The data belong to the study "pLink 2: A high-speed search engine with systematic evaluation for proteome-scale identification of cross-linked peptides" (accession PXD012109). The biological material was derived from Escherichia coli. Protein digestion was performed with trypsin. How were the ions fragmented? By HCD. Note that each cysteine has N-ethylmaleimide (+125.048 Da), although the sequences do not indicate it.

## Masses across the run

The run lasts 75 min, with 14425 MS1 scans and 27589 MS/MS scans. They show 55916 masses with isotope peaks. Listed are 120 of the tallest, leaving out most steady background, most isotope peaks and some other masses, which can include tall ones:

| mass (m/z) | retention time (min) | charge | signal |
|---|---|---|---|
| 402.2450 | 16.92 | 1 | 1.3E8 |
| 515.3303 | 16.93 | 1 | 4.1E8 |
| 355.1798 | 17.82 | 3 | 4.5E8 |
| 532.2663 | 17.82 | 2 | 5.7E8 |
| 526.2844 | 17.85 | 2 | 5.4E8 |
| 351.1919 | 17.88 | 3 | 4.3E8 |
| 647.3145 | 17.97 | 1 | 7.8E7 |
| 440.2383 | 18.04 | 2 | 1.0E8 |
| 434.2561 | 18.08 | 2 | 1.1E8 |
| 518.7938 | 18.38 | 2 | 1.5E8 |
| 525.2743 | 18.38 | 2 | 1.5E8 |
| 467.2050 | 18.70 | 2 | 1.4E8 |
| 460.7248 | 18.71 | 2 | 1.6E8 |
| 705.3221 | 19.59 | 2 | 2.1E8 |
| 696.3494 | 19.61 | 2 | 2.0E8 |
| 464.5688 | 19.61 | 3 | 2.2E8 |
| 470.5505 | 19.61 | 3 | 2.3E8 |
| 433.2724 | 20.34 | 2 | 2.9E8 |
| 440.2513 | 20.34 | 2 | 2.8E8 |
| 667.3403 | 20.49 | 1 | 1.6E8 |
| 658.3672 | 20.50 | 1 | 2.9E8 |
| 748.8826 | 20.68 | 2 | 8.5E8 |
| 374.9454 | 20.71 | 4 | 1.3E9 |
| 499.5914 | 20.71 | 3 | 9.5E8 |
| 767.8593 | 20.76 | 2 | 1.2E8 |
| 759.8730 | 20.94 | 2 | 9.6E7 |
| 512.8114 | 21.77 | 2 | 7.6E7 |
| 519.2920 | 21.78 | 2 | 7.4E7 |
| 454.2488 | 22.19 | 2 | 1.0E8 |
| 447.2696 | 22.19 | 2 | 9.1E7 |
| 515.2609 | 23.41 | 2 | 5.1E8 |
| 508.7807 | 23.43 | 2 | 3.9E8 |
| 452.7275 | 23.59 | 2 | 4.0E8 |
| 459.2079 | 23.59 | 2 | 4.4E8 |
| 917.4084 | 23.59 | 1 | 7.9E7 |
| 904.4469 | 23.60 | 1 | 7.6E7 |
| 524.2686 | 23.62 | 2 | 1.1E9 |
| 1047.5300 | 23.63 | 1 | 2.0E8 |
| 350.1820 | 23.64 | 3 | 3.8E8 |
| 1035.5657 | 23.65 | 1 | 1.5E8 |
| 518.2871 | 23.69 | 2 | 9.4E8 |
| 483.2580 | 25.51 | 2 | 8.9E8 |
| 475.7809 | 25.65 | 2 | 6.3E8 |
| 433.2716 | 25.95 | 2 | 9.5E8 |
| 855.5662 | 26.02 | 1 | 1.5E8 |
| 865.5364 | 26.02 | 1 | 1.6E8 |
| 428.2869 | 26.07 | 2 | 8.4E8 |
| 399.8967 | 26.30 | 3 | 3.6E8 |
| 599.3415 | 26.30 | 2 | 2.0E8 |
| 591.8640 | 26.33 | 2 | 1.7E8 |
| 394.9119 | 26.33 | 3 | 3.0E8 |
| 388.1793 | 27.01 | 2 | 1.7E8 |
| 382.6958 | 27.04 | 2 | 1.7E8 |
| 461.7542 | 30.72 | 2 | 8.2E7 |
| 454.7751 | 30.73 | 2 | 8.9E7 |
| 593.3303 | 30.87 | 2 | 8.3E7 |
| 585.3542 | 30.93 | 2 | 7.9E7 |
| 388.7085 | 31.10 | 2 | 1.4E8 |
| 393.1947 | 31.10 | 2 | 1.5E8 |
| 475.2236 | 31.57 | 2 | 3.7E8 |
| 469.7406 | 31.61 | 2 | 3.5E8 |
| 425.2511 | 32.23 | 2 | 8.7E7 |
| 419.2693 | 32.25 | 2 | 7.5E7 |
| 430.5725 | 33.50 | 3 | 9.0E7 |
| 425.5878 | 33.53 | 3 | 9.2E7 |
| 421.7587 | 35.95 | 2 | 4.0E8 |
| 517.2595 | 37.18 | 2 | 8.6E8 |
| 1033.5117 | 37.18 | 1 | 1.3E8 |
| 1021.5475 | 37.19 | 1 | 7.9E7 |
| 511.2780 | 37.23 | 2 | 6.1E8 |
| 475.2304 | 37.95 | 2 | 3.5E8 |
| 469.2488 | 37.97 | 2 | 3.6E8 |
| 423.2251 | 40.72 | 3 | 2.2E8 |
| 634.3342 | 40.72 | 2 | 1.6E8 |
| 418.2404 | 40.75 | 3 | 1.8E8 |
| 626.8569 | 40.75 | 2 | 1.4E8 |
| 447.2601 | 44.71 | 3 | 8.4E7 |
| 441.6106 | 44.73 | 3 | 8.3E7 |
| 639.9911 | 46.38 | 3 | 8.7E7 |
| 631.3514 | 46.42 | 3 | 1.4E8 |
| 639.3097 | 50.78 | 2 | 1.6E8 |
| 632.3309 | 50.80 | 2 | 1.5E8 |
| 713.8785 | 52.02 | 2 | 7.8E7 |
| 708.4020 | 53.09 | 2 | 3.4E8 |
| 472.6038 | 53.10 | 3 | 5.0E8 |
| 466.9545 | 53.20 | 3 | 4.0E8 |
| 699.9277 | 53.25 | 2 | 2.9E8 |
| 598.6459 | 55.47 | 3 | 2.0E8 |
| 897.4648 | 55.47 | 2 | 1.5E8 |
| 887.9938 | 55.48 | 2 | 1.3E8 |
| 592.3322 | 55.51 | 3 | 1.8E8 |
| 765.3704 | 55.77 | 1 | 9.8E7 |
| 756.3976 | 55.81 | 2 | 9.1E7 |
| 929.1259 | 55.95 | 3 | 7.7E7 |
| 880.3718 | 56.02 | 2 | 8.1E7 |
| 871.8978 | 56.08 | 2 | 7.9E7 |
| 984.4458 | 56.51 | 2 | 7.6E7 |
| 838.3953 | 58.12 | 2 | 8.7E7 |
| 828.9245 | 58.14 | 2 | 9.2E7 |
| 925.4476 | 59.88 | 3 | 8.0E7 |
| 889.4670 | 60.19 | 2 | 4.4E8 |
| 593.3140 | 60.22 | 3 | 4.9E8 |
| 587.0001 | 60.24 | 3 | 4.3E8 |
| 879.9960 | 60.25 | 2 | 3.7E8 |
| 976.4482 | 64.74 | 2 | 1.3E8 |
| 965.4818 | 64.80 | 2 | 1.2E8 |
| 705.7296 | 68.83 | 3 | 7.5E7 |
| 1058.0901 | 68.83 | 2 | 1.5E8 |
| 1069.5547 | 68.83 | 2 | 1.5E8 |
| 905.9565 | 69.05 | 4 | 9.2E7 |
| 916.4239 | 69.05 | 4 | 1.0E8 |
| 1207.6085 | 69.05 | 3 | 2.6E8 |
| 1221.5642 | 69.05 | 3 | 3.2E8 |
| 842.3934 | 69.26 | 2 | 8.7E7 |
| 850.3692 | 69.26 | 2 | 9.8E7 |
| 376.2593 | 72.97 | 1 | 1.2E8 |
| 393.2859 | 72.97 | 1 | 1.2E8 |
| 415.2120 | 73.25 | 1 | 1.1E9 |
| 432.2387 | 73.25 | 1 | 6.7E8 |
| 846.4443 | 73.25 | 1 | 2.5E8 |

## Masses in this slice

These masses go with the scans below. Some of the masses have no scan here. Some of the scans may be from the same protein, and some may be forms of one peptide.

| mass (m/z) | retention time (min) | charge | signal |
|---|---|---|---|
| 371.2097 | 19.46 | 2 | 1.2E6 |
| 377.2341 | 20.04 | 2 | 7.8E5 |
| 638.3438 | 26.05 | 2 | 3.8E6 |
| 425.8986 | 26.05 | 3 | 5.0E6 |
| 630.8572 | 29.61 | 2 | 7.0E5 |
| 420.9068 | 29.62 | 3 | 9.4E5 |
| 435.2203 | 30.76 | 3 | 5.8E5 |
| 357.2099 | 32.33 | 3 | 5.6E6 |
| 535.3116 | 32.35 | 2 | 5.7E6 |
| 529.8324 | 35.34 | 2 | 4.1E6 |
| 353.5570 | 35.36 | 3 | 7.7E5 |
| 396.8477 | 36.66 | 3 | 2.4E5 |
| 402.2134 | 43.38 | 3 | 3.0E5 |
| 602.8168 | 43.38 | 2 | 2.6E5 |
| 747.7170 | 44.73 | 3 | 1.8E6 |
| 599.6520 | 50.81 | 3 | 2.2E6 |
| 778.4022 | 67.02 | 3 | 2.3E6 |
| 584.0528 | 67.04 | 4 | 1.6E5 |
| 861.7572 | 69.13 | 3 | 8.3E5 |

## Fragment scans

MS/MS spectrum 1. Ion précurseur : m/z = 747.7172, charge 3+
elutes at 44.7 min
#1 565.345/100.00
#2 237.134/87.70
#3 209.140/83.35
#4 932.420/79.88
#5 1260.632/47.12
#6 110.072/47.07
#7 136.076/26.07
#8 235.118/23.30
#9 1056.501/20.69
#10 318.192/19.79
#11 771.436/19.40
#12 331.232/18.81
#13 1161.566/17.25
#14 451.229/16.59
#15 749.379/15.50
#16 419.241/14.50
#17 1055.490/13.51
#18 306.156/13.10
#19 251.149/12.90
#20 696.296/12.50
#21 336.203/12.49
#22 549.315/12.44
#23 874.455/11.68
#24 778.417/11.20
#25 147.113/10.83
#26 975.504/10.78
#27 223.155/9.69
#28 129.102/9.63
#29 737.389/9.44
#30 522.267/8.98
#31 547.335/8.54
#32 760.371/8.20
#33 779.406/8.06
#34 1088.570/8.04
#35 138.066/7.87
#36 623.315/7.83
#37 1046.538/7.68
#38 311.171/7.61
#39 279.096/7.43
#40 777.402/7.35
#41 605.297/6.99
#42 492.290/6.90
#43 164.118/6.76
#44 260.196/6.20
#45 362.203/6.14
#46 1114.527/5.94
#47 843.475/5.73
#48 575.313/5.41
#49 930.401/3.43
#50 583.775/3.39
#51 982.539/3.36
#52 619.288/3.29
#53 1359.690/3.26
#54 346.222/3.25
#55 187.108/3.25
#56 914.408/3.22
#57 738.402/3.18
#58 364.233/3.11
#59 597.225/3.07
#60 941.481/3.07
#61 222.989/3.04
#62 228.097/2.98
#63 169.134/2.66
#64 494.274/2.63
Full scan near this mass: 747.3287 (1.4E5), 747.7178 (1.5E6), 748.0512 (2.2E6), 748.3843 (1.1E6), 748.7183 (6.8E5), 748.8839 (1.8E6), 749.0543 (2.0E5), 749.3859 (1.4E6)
Best match: HIIQGPMYDVSGTAPVNVTNK - very strong, 99%
Source protein: Thiol:disulfide interchange protein DsbC (dsbC, P0AEG7)
Peak identities:
110.072  Imm-H
129.102  y1-H2O
136.076  Imm-Y
147.113  y1
223.155  a2
251.149  b2
311.171  internal-PVN
346.222  b3-H2O
362.203  y3
364.233  b3
492.290  b4
549.315  b5
575.313  y5
760.371  b7-NH3
771.436  y7
777.402  b7
982.539  y10-H2O
1055.490  b9

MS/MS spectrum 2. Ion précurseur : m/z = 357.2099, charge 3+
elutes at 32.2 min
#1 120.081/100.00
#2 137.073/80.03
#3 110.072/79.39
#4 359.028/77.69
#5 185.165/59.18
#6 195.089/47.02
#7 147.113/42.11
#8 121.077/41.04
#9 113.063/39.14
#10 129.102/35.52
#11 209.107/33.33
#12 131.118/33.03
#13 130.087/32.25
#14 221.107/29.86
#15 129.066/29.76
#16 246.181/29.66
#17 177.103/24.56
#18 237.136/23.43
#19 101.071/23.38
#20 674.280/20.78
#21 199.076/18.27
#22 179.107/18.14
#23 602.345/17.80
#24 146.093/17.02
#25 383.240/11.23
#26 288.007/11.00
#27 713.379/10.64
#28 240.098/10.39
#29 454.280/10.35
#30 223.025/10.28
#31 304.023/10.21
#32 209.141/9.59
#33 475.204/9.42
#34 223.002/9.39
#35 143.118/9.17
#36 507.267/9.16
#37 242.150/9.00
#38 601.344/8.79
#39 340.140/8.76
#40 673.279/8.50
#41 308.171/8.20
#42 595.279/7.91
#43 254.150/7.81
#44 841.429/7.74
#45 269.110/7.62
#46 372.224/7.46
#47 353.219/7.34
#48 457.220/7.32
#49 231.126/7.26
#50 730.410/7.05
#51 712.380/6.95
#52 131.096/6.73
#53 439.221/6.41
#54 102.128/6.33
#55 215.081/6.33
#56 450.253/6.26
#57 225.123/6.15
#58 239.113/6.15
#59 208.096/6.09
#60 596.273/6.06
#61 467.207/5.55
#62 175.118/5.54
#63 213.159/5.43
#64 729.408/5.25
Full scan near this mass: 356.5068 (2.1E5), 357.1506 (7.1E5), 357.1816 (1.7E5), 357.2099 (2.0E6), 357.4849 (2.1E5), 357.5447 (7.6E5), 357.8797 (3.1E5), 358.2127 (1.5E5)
Best match: VLQQFAHVK - very strong, 98%
Source protein: 2-oxoglutarate dehydrogenase E1 component (sucA, P0AFG5)
Peak identities:
101.071  Imm-Q
110.072  Imm-H
120.081  Imm-F
129.102  y1-H2O
130.087  y1-NH3
147.113  y1
185.165  a2
213.159  b2
246.181  y2
308.171  internal-AHV
383.240  y3
454.280  y4
601.344  y5
712.380  y6-NH3
729.408  y6

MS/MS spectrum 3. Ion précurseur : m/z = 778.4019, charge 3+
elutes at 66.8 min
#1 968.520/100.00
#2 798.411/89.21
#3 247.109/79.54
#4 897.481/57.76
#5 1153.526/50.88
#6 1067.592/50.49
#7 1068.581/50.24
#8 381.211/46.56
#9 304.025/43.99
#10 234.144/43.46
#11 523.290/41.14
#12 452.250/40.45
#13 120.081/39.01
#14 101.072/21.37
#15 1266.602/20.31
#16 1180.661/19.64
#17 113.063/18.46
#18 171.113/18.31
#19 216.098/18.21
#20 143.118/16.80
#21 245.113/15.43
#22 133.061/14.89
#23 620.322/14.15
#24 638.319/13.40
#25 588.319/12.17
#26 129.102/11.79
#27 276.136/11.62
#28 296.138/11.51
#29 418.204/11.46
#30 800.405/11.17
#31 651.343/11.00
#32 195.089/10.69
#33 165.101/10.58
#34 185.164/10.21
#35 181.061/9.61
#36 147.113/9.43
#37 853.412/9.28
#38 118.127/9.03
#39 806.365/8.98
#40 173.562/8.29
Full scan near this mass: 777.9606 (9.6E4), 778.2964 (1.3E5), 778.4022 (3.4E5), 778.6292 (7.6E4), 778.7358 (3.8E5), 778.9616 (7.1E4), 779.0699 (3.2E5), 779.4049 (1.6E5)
Best match: GHTLTQSQNDALVAVFQAAFSK - very strong, 99%
Source protein: Outer membrane protein assembly factor BamC (bamC, P0A903)
Peak identities:
101.072  Imm-Q
120.081  Imm-F
129.102  y1-H2O
143.118  internal-VA-CO
147.113  y1
171.113  internal-VA
195.089  b2
216.098  internal-QS
234.144  y2
276.136  internal-FQ
296.138  b3
381.211  y3
418.204  b8-H2O(2+)
452.250  y4
523.290  y5
620.322  b6-H2O
638.319  b6
651.343  y6
798.411  y7
853.412  b8
897.481  y8
968.520  y9
1067.592  y10
1153.526  b11
1180.661  y11
1266.602  b12

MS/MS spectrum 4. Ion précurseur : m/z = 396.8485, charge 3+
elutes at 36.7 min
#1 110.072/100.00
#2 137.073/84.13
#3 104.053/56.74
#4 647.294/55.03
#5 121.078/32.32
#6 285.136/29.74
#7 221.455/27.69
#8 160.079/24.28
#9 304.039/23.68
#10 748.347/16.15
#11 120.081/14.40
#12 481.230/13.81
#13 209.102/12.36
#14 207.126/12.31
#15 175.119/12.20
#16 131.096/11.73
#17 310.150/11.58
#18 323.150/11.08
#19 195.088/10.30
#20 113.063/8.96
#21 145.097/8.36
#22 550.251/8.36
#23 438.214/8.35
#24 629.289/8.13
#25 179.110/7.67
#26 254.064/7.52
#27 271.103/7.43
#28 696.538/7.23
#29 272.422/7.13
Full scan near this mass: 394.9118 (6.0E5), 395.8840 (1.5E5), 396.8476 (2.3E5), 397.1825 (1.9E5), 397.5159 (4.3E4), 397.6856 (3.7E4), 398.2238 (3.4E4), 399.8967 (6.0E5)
Best match: MTAHTPCFR - strong, 85%
Source protein: Serine--tRNA ligase (serS, P0A8L3)
Peak identities:
104.053  Imm-M
110.072  Imm-H
120.081  Imm-F
175.119  y1
209.102  internal-AH
310.150  internal-TAH
550.251  y3
629.289  y4-H2O
647.294  y4
748.347  y5

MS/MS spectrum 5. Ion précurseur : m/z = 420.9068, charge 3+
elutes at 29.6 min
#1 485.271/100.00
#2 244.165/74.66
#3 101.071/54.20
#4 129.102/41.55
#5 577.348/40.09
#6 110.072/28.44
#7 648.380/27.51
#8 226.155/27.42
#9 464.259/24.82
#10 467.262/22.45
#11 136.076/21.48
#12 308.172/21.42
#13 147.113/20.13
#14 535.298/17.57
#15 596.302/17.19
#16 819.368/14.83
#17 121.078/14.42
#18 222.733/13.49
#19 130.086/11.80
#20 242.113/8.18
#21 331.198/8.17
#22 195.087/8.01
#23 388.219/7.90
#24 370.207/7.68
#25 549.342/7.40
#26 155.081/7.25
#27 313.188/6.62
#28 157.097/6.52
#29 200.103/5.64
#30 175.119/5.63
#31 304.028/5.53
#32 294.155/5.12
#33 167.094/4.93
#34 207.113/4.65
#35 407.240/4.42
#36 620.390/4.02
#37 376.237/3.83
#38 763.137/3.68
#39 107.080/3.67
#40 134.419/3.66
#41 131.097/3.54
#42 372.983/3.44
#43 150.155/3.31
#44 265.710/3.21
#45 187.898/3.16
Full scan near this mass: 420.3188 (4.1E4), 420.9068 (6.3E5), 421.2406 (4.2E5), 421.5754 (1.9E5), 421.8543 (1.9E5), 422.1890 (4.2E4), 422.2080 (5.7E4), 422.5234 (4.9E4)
Best match: LGHVGLAQPGSPK - very strong, 99%
Source protein: Acetylglutamate kinase (argB, P0A6C9)
Peak identities:
101.071  Imm-Q
110.072  Imm-H
129.102  y1-H2O
130.086  y1-NH3
147.113  y1
155.081  internal-PG
157.097  y3-H2O(2+)
167.094  internal-GH-CO
195.087  internal-GH
200.103  internal-AQ
226.155  y2-H2O
242.113  internal-PGS
244.165  y2
294.155  internal-GHV
308.172  b3
313.188  y3-H2O
331.198  y3
370.207  y4-H2O
388.219  y4
407.240  b4
464.259  b5
467.262  y5-H2O
485.271  y5
577.348  b6
596.302  y6-NH3
620.390  a7
648.380  b7

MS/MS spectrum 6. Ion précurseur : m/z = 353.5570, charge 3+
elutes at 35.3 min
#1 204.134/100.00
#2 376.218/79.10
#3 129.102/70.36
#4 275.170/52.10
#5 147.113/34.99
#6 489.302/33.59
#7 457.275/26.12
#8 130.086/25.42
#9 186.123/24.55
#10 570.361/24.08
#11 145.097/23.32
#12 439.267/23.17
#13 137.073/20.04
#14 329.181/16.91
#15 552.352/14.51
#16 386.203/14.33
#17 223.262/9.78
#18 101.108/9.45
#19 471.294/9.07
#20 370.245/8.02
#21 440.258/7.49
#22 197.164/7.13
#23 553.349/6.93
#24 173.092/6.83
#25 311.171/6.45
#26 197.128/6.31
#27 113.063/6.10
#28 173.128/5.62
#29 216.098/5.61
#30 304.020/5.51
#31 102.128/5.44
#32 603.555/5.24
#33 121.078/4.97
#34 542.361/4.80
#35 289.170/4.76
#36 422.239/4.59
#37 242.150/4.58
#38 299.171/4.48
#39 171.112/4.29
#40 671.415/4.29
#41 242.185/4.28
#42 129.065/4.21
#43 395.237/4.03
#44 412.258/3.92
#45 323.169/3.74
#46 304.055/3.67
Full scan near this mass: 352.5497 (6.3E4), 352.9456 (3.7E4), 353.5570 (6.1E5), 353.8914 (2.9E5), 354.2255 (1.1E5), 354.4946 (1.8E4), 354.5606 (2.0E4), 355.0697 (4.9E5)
Best match: KLQSLLTAGK - very strong, 99%
Source protein: Uncharacterized protein YiiQ (yiiQ, P32160)
Peak identities:
101.108  a1
129.065  internal-AG
129.102  y1-H2O
130.086  y1-NH3
145.097  internal-TA-CO
147.113  y1
173.092  internal-TA
186.123  y2-H2O
204.134  y2
216.098  internal-QS
242.150  internal-LQ
242.185  b2
275.170  y3
311.171  internal-LQS-H2O
329.181  internal-LQS
370.245  b3
376.218  y4
439.267  b4-H2O
457.275  b4
471.294  y5-H2O
489.302  y5
542.361  a5
552.352  b5-H2O
570.361  b5
671.415  y7-H2O

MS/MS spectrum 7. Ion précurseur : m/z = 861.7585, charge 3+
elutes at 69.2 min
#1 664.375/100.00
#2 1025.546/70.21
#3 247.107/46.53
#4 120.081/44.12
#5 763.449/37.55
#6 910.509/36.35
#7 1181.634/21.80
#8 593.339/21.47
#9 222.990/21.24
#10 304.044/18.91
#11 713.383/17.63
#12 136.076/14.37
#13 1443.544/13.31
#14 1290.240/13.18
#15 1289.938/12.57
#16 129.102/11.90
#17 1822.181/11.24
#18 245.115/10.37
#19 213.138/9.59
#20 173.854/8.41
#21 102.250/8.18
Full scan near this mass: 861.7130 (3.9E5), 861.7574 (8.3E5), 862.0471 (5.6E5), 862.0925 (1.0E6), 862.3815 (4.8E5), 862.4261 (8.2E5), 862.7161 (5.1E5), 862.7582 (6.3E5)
Best match: DKQDLIFGCEQGVDFVAASFIR - strong, 90%
Source protein: Pyruvate kinase I (pykF, P0AD62)
Peak identities:
120.081  Imm-F
593.339  y5
664.375  y6
713.383  b6
763.449  y7
910.509  y8
1025.546  y9
1181.634  y11

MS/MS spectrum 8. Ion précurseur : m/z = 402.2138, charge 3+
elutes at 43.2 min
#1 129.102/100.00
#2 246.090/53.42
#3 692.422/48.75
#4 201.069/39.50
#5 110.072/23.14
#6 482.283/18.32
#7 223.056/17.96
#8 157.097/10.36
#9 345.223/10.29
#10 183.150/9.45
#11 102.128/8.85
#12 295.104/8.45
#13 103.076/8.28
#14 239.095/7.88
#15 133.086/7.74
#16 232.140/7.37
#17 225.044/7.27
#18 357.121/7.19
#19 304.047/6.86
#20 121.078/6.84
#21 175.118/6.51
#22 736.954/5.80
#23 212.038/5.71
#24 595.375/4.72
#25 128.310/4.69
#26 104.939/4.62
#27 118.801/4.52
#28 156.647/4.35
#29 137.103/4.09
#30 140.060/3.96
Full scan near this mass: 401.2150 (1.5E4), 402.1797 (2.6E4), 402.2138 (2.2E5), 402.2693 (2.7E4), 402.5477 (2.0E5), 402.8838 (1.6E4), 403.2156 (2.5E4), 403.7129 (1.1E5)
Best match: GVCQPLHLGR - very strong, 99%
Source protein: Proofreading thioesterase EntH (entH, P0A8Y8)
Peak identities:
110.072  Imm-H
129.102  a2
157.097  b2
175.118  y1
232.140  y2
345.223  y3
357.121  internal-CQ
482.283  y4
595.375  y5
692.422  y6

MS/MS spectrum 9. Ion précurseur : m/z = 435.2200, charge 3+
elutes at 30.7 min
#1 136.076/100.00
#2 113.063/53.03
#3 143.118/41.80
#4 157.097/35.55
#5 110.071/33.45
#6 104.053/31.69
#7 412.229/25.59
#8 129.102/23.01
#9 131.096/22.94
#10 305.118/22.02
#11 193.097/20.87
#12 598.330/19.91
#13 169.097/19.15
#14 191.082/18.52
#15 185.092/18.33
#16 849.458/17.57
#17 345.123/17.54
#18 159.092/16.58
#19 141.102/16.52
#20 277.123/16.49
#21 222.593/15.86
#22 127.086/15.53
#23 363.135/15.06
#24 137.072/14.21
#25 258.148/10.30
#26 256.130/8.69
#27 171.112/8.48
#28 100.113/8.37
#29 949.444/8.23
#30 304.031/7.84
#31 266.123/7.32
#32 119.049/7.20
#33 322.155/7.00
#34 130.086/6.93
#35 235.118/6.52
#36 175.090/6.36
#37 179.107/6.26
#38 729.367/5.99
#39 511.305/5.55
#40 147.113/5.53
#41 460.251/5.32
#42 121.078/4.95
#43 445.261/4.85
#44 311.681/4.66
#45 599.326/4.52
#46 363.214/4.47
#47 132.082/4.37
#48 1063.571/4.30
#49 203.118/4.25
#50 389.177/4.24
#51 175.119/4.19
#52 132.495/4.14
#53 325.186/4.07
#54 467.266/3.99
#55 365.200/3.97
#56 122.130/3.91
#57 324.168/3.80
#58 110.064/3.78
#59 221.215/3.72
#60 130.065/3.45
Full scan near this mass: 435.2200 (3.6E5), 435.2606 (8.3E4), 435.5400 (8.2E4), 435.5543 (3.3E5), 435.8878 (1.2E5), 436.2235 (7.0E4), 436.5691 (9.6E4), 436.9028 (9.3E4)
Best match: SPAVGYMSVHQK - very strong, 99%
Source protein: 2-oxoglutarate dehydrogenase E1 component (sucA, P0AFG5)
Peak identities:
104.053  Imm-M
110.071  Imm-H
129.102  y1-H2O
130.086  y1-NH3
136.076  Imm-Y
147.113  y1
157.097  a2
185.092  b2
256.130  b3
258.148  y2-NH3
324.168  internal-SVH
325.186  internal-PAVG
412.229  y3
511.305  y4
598.330  y5
729.367  y6
949.444  y8

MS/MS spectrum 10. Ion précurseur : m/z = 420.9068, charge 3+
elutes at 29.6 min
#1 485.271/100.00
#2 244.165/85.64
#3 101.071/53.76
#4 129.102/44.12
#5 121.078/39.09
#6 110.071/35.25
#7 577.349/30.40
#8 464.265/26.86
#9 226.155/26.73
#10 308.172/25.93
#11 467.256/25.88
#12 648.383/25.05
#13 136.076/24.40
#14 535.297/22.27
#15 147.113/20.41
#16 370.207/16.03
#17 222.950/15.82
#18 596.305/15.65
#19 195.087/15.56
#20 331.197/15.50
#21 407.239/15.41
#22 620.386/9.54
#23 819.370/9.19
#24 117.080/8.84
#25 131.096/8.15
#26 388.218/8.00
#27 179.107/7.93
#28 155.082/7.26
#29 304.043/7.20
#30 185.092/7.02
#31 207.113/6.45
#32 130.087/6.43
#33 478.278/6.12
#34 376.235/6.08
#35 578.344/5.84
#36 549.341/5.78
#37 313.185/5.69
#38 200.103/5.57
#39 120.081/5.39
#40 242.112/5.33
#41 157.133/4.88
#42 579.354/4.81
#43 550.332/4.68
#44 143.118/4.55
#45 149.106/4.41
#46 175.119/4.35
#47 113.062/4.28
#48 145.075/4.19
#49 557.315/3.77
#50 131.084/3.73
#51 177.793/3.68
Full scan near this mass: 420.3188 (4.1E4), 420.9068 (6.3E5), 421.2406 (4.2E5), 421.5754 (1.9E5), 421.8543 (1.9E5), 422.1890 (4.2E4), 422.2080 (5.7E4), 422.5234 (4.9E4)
Same precursor as scan 5 and at about the same time. The peaks in common include that scan's b5, b6, b7, y1, y2, y3, y4 and y5.
Best match: LGHVGLAQPGSPK - very strong, 99%
Source protein: Acetylglutamate kinase (argB, P0A6C9)
Peak identities:
101.071  Imm-Q
110.071  Imm-H
129.102  y1-H2O
130.087  y1-NH3
143.118  a2
147.113  y1
155.082  internal-PG
185.092  internal-SP
195.087  internal-GH
200.103  internal-AQ
226.155  y2-H2O
242.112  internal-PGS
244.165  y2
308.172  b3
313.185  y3-H2O
331.197  y3
370.207  y4-H2O
388.218  y4
407.239  b4
464.265  b5
467.256  y5-H2O
485.271  y5
577.349  b6
596.305  y6-NH3
620.386  a7
648.383  b7

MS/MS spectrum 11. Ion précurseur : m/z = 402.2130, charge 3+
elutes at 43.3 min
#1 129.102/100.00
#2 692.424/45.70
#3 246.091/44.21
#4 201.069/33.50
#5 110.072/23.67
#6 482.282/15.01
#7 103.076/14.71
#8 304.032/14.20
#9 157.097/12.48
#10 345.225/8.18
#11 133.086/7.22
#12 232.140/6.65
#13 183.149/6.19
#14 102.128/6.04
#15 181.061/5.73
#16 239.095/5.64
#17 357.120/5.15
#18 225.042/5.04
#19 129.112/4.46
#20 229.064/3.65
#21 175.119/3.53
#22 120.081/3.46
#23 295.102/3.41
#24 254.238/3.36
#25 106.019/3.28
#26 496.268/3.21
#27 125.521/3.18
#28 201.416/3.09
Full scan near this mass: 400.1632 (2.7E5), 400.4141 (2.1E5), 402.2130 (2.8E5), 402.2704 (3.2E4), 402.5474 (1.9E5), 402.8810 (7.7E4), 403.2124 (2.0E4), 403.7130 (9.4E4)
The same precursor as scan 8 and at about the same time. The peaks in common include that scan's b2, y1, y2, y3, y4 and y6.
Best match: GVCQPLHLGR - very strong, 99%
Source protein: Proofreading thioesterase EntH (entH, P0A8Y8)
Peak identities:
110.072  Imm-H
129.102  a2
129.112  Imm-R
157.097  b2
175.119  y1
232.140  y2
345.225  y3
357.120  internal-CQ
482.282  y4
692.424  y6

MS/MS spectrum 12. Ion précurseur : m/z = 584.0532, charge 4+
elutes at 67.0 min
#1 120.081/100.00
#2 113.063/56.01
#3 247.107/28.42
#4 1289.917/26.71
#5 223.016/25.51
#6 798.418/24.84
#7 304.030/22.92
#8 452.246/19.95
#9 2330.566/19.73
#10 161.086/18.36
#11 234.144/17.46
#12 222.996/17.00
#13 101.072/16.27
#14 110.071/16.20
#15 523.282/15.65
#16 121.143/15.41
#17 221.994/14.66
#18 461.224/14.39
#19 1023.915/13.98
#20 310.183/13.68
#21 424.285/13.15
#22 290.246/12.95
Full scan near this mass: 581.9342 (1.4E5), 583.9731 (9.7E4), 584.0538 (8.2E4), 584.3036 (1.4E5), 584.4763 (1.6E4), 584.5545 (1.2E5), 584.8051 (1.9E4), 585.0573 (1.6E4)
The same neutral mass as scan 3, in a different charge state and at about the same time. The peaks in common include scan 3's y2, y4, y5 and y7.
Best match: GHTLTQSQNDALVAVFQAAFSK - weak, 60%
Source protein: Outer membrane protein assembly factor BamC (bamC, P0A903), if the peptide is right
Peak identities:
101.072  Imm-Q
110.071  Imm-H
120.081  Imm-F
234.144  y2
452.246  y4
523.282  y5
798.418  y7

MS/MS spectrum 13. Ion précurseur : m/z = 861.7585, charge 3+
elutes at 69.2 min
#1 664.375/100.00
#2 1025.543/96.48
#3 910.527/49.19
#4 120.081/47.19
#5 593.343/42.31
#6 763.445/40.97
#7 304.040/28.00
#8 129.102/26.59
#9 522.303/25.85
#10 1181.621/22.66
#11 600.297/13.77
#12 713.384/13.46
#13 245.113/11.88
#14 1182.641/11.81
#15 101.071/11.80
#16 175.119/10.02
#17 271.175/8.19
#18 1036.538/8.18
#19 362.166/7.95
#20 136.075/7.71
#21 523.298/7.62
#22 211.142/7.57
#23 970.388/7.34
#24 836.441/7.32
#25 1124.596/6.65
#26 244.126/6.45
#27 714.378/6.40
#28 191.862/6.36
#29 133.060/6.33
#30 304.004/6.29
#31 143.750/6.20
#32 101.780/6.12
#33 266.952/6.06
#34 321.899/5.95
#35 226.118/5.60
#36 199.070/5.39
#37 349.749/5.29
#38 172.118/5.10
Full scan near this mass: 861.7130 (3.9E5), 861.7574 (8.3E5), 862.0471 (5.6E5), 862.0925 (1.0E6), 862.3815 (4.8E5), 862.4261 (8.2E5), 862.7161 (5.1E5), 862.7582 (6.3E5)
Same precursor as scan 7 and at about the same time. Shared peaks include that scan's b6, y5, y6, y7, y8, y9 and y11.
Best match: DKQDLIFGCEQGVDFVAASFIR - very strong, 99%
Source protein: Pyruvate kinase I (pykF, P0AD62)
Peak identities:
101.071  Imm-Q
120.081  Imm-F
175.119  y1
226.118  b2-H2O
244.126  b2
271.175  y2-NH3
522.303  y4
593.343  y5
600.297  b5
664.375  y6
713.384  b6
763.445  y7
910.527  y8
1025.543  y9
1124.596  y10
1181.621  y11

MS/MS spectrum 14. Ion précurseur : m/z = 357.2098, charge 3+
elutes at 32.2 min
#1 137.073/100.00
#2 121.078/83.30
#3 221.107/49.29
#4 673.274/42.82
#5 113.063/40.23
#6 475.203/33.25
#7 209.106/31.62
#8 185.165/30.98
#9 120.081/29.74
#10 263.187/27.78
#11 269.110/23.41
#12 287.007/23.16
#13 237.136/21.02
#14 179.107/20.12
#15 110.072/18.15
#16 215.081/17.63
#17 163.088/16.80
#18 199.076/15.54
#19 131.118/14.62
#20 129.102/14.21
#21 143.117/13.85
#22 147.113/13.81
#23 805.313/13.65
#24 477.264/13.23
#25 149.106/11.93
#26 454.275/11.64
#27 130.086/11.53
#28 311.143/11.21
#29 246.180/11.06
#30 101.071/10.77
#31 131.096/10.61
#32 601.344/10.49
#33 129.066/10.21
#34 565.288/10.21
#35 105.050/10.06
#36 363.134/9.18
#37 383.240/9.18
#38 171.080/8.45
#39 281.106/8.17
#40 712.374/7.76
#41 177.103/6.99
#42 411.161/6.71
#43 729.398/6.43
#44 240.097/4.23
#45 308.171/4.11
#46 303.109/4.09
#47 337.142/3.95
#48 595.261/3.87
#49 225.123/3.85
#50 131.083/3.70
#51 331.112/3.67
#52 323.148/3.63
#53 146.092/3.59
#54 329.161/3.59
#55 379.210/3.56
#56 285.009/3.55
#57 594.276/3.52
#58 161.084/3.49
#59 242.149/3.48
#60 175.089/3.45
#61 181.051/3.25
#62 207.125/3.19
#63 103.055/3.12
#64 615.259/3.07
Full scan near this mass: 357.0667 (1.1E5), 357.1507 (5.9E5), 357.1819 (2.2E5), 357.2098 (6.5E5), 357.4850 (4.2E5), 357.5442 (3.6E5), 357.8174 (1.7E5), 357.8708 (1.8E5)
The same precursor as scan 2 and at about the same time. Recurring here: that scan's y1, y2, y3, y4, y5 and y6.
Best match: VLQQFAHVK - strong, 95%
Source protein: 2-oxoglutarate dehydrogenase E1 component (sucA, P0AFG5)
Peak identities:
101.071  Imm-Q
110.072  Imm-H
120.081  Imm-F
129.102  y1-H2O
130.086  y1-NH3
147.113  y1
185.165  a2
246.180  y2
383.240  y3
454.275  y4
477.264  y8-NH3(2+)
601.344  y5
712.374  y6-NH3
729.398  y6

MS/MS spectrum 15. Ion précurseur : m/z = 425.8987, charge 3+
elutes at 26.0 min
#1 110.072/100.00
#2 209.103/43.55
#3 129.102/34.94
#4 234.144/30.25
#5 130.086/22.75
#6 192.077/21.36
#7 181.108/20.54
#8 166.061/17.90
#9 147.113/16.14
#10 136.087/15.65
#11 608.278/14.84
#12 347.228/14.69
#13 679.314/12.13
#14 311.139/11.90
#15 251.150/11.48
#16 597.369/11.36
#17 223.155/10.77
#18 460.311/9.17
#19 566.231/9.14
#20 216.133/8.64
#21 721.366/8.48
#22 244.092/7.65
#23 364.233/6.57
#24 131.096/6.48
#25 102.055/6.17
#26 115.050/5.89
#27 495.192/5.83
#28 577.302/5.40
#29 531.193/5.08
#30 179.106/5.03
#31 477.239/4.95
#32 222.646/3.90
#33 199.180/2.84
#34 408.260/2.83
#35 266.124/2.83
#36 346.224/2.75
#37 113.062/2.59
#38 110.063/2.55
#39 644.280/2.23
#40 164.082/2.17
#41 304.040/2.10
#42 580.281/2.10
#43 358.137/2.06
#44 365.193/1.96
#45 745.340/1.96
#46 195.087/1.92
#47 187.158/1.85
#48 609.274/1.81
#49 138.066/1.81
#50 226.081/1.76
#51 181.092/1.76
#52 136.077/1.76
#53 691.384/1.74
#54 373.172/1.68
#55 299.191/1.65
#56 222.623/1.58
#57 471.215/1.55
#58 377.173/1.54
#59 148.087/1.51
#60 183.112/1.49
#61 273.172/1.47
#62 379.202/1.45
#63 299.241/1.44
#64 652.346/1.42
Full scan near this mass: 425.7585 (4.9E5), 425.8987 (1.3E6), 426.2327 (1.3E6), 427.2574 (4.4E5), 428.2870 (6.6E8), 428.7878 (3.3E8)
Best match: AHGGENIHIISK - very strong, 99%
Source protein: Pyruvate kinase I (pykF, P0AD62)
Peak identities:
102.055  Imm-E
110.072  Imm-H
115.050  internal-GG
129.102  y1-H2O
130.086  y1-NH3
147.113  y1
181.108  a2
195.087  internal-HG
209.103  b2
216.133  y2-H2O
223.155  internal-IH-CO
226.081  internal-EN-H2O
234.144  y2
244.092  internal-EN
251.150  internal-IH
266.124  b3
299.191  y5(2+)
347.228  y3
358.137  internal-GGEN
364.233  internal-IHI
365.193  internal-NIH
460.311  y4
566.231  b6
597.369  y5
679.314  b7

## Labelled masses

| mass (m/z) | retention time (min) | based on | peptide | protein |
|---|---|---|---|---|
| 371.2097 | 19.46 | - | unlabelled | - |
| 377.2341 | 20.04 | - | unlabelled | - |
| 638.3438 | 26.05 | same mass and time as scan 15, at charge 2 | AHGGENIHIISK | pykF |
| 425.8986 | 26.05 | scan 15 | AHGGENIHIISK | pykF |
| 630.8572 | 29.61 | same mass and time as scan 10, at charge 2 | LGHVGLAQPGSPK | argB |
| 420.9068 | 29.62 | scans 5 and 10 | LGHVGLAQPGSPK | argB |
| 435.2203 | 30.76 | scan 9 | SPAVGYMSVHQK | sucA |
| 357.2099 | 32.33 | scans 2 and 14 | VLQQFAHVK | sucA |
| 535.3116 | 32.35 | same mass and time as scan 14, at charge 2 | VLQQFAHVK | sucA |
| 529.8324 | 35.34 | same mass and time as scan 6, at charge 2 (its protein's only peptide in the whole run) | KLQSLLTAGK | yiiQ (rests on one peptide) |
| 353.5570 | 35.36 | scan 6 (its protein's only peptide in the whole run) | KLQSLLTAGK | yiiQ (rests on one peptide) |
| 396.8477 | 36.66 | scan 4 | MTAHTPCFR | serS |
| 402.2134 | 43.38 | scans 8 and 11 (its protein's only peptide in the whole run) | GVCQPLHLGR | entH (rests on one peptide) |
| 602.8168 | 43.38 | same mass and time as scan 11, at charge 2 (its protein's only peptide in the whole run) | GVCQPLHLGR | entH (rests on one peptide) |
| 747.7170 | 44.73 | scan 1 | HIIQGPMYDVSGTAPVNVTNK | dsbC |
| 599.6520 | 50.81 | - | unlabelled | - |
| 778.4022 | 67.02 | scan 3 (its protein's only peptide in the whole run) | GHTLTQSQNDALVAVFQAAFSK | bamC (rests on one peptide) |
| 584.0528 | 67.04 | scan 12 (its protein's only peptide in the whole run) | GHTLTQSQNDALVAVFQAAFSK (uncertain) | bamC, if the peptide is right (rests on one peptide) |
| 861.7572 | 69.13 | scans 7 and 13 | DKQDLIFGCEQGVDFVAASFIR | pykF |

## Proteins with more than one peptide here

- Scans 2, 9 and 14: 2 peptides of 2-oxoglutarate dehydrogenase E1 component (sucA, P0AFG5). These scans cover residues 859-867 and 909-920 of its 933 residues.
- Scans 7, 13 and 15: 2 peptides of Pyruvate kinase I (pykF, P0AD62). These scans cover residues 174-195 and 209-220 of its 470 residues.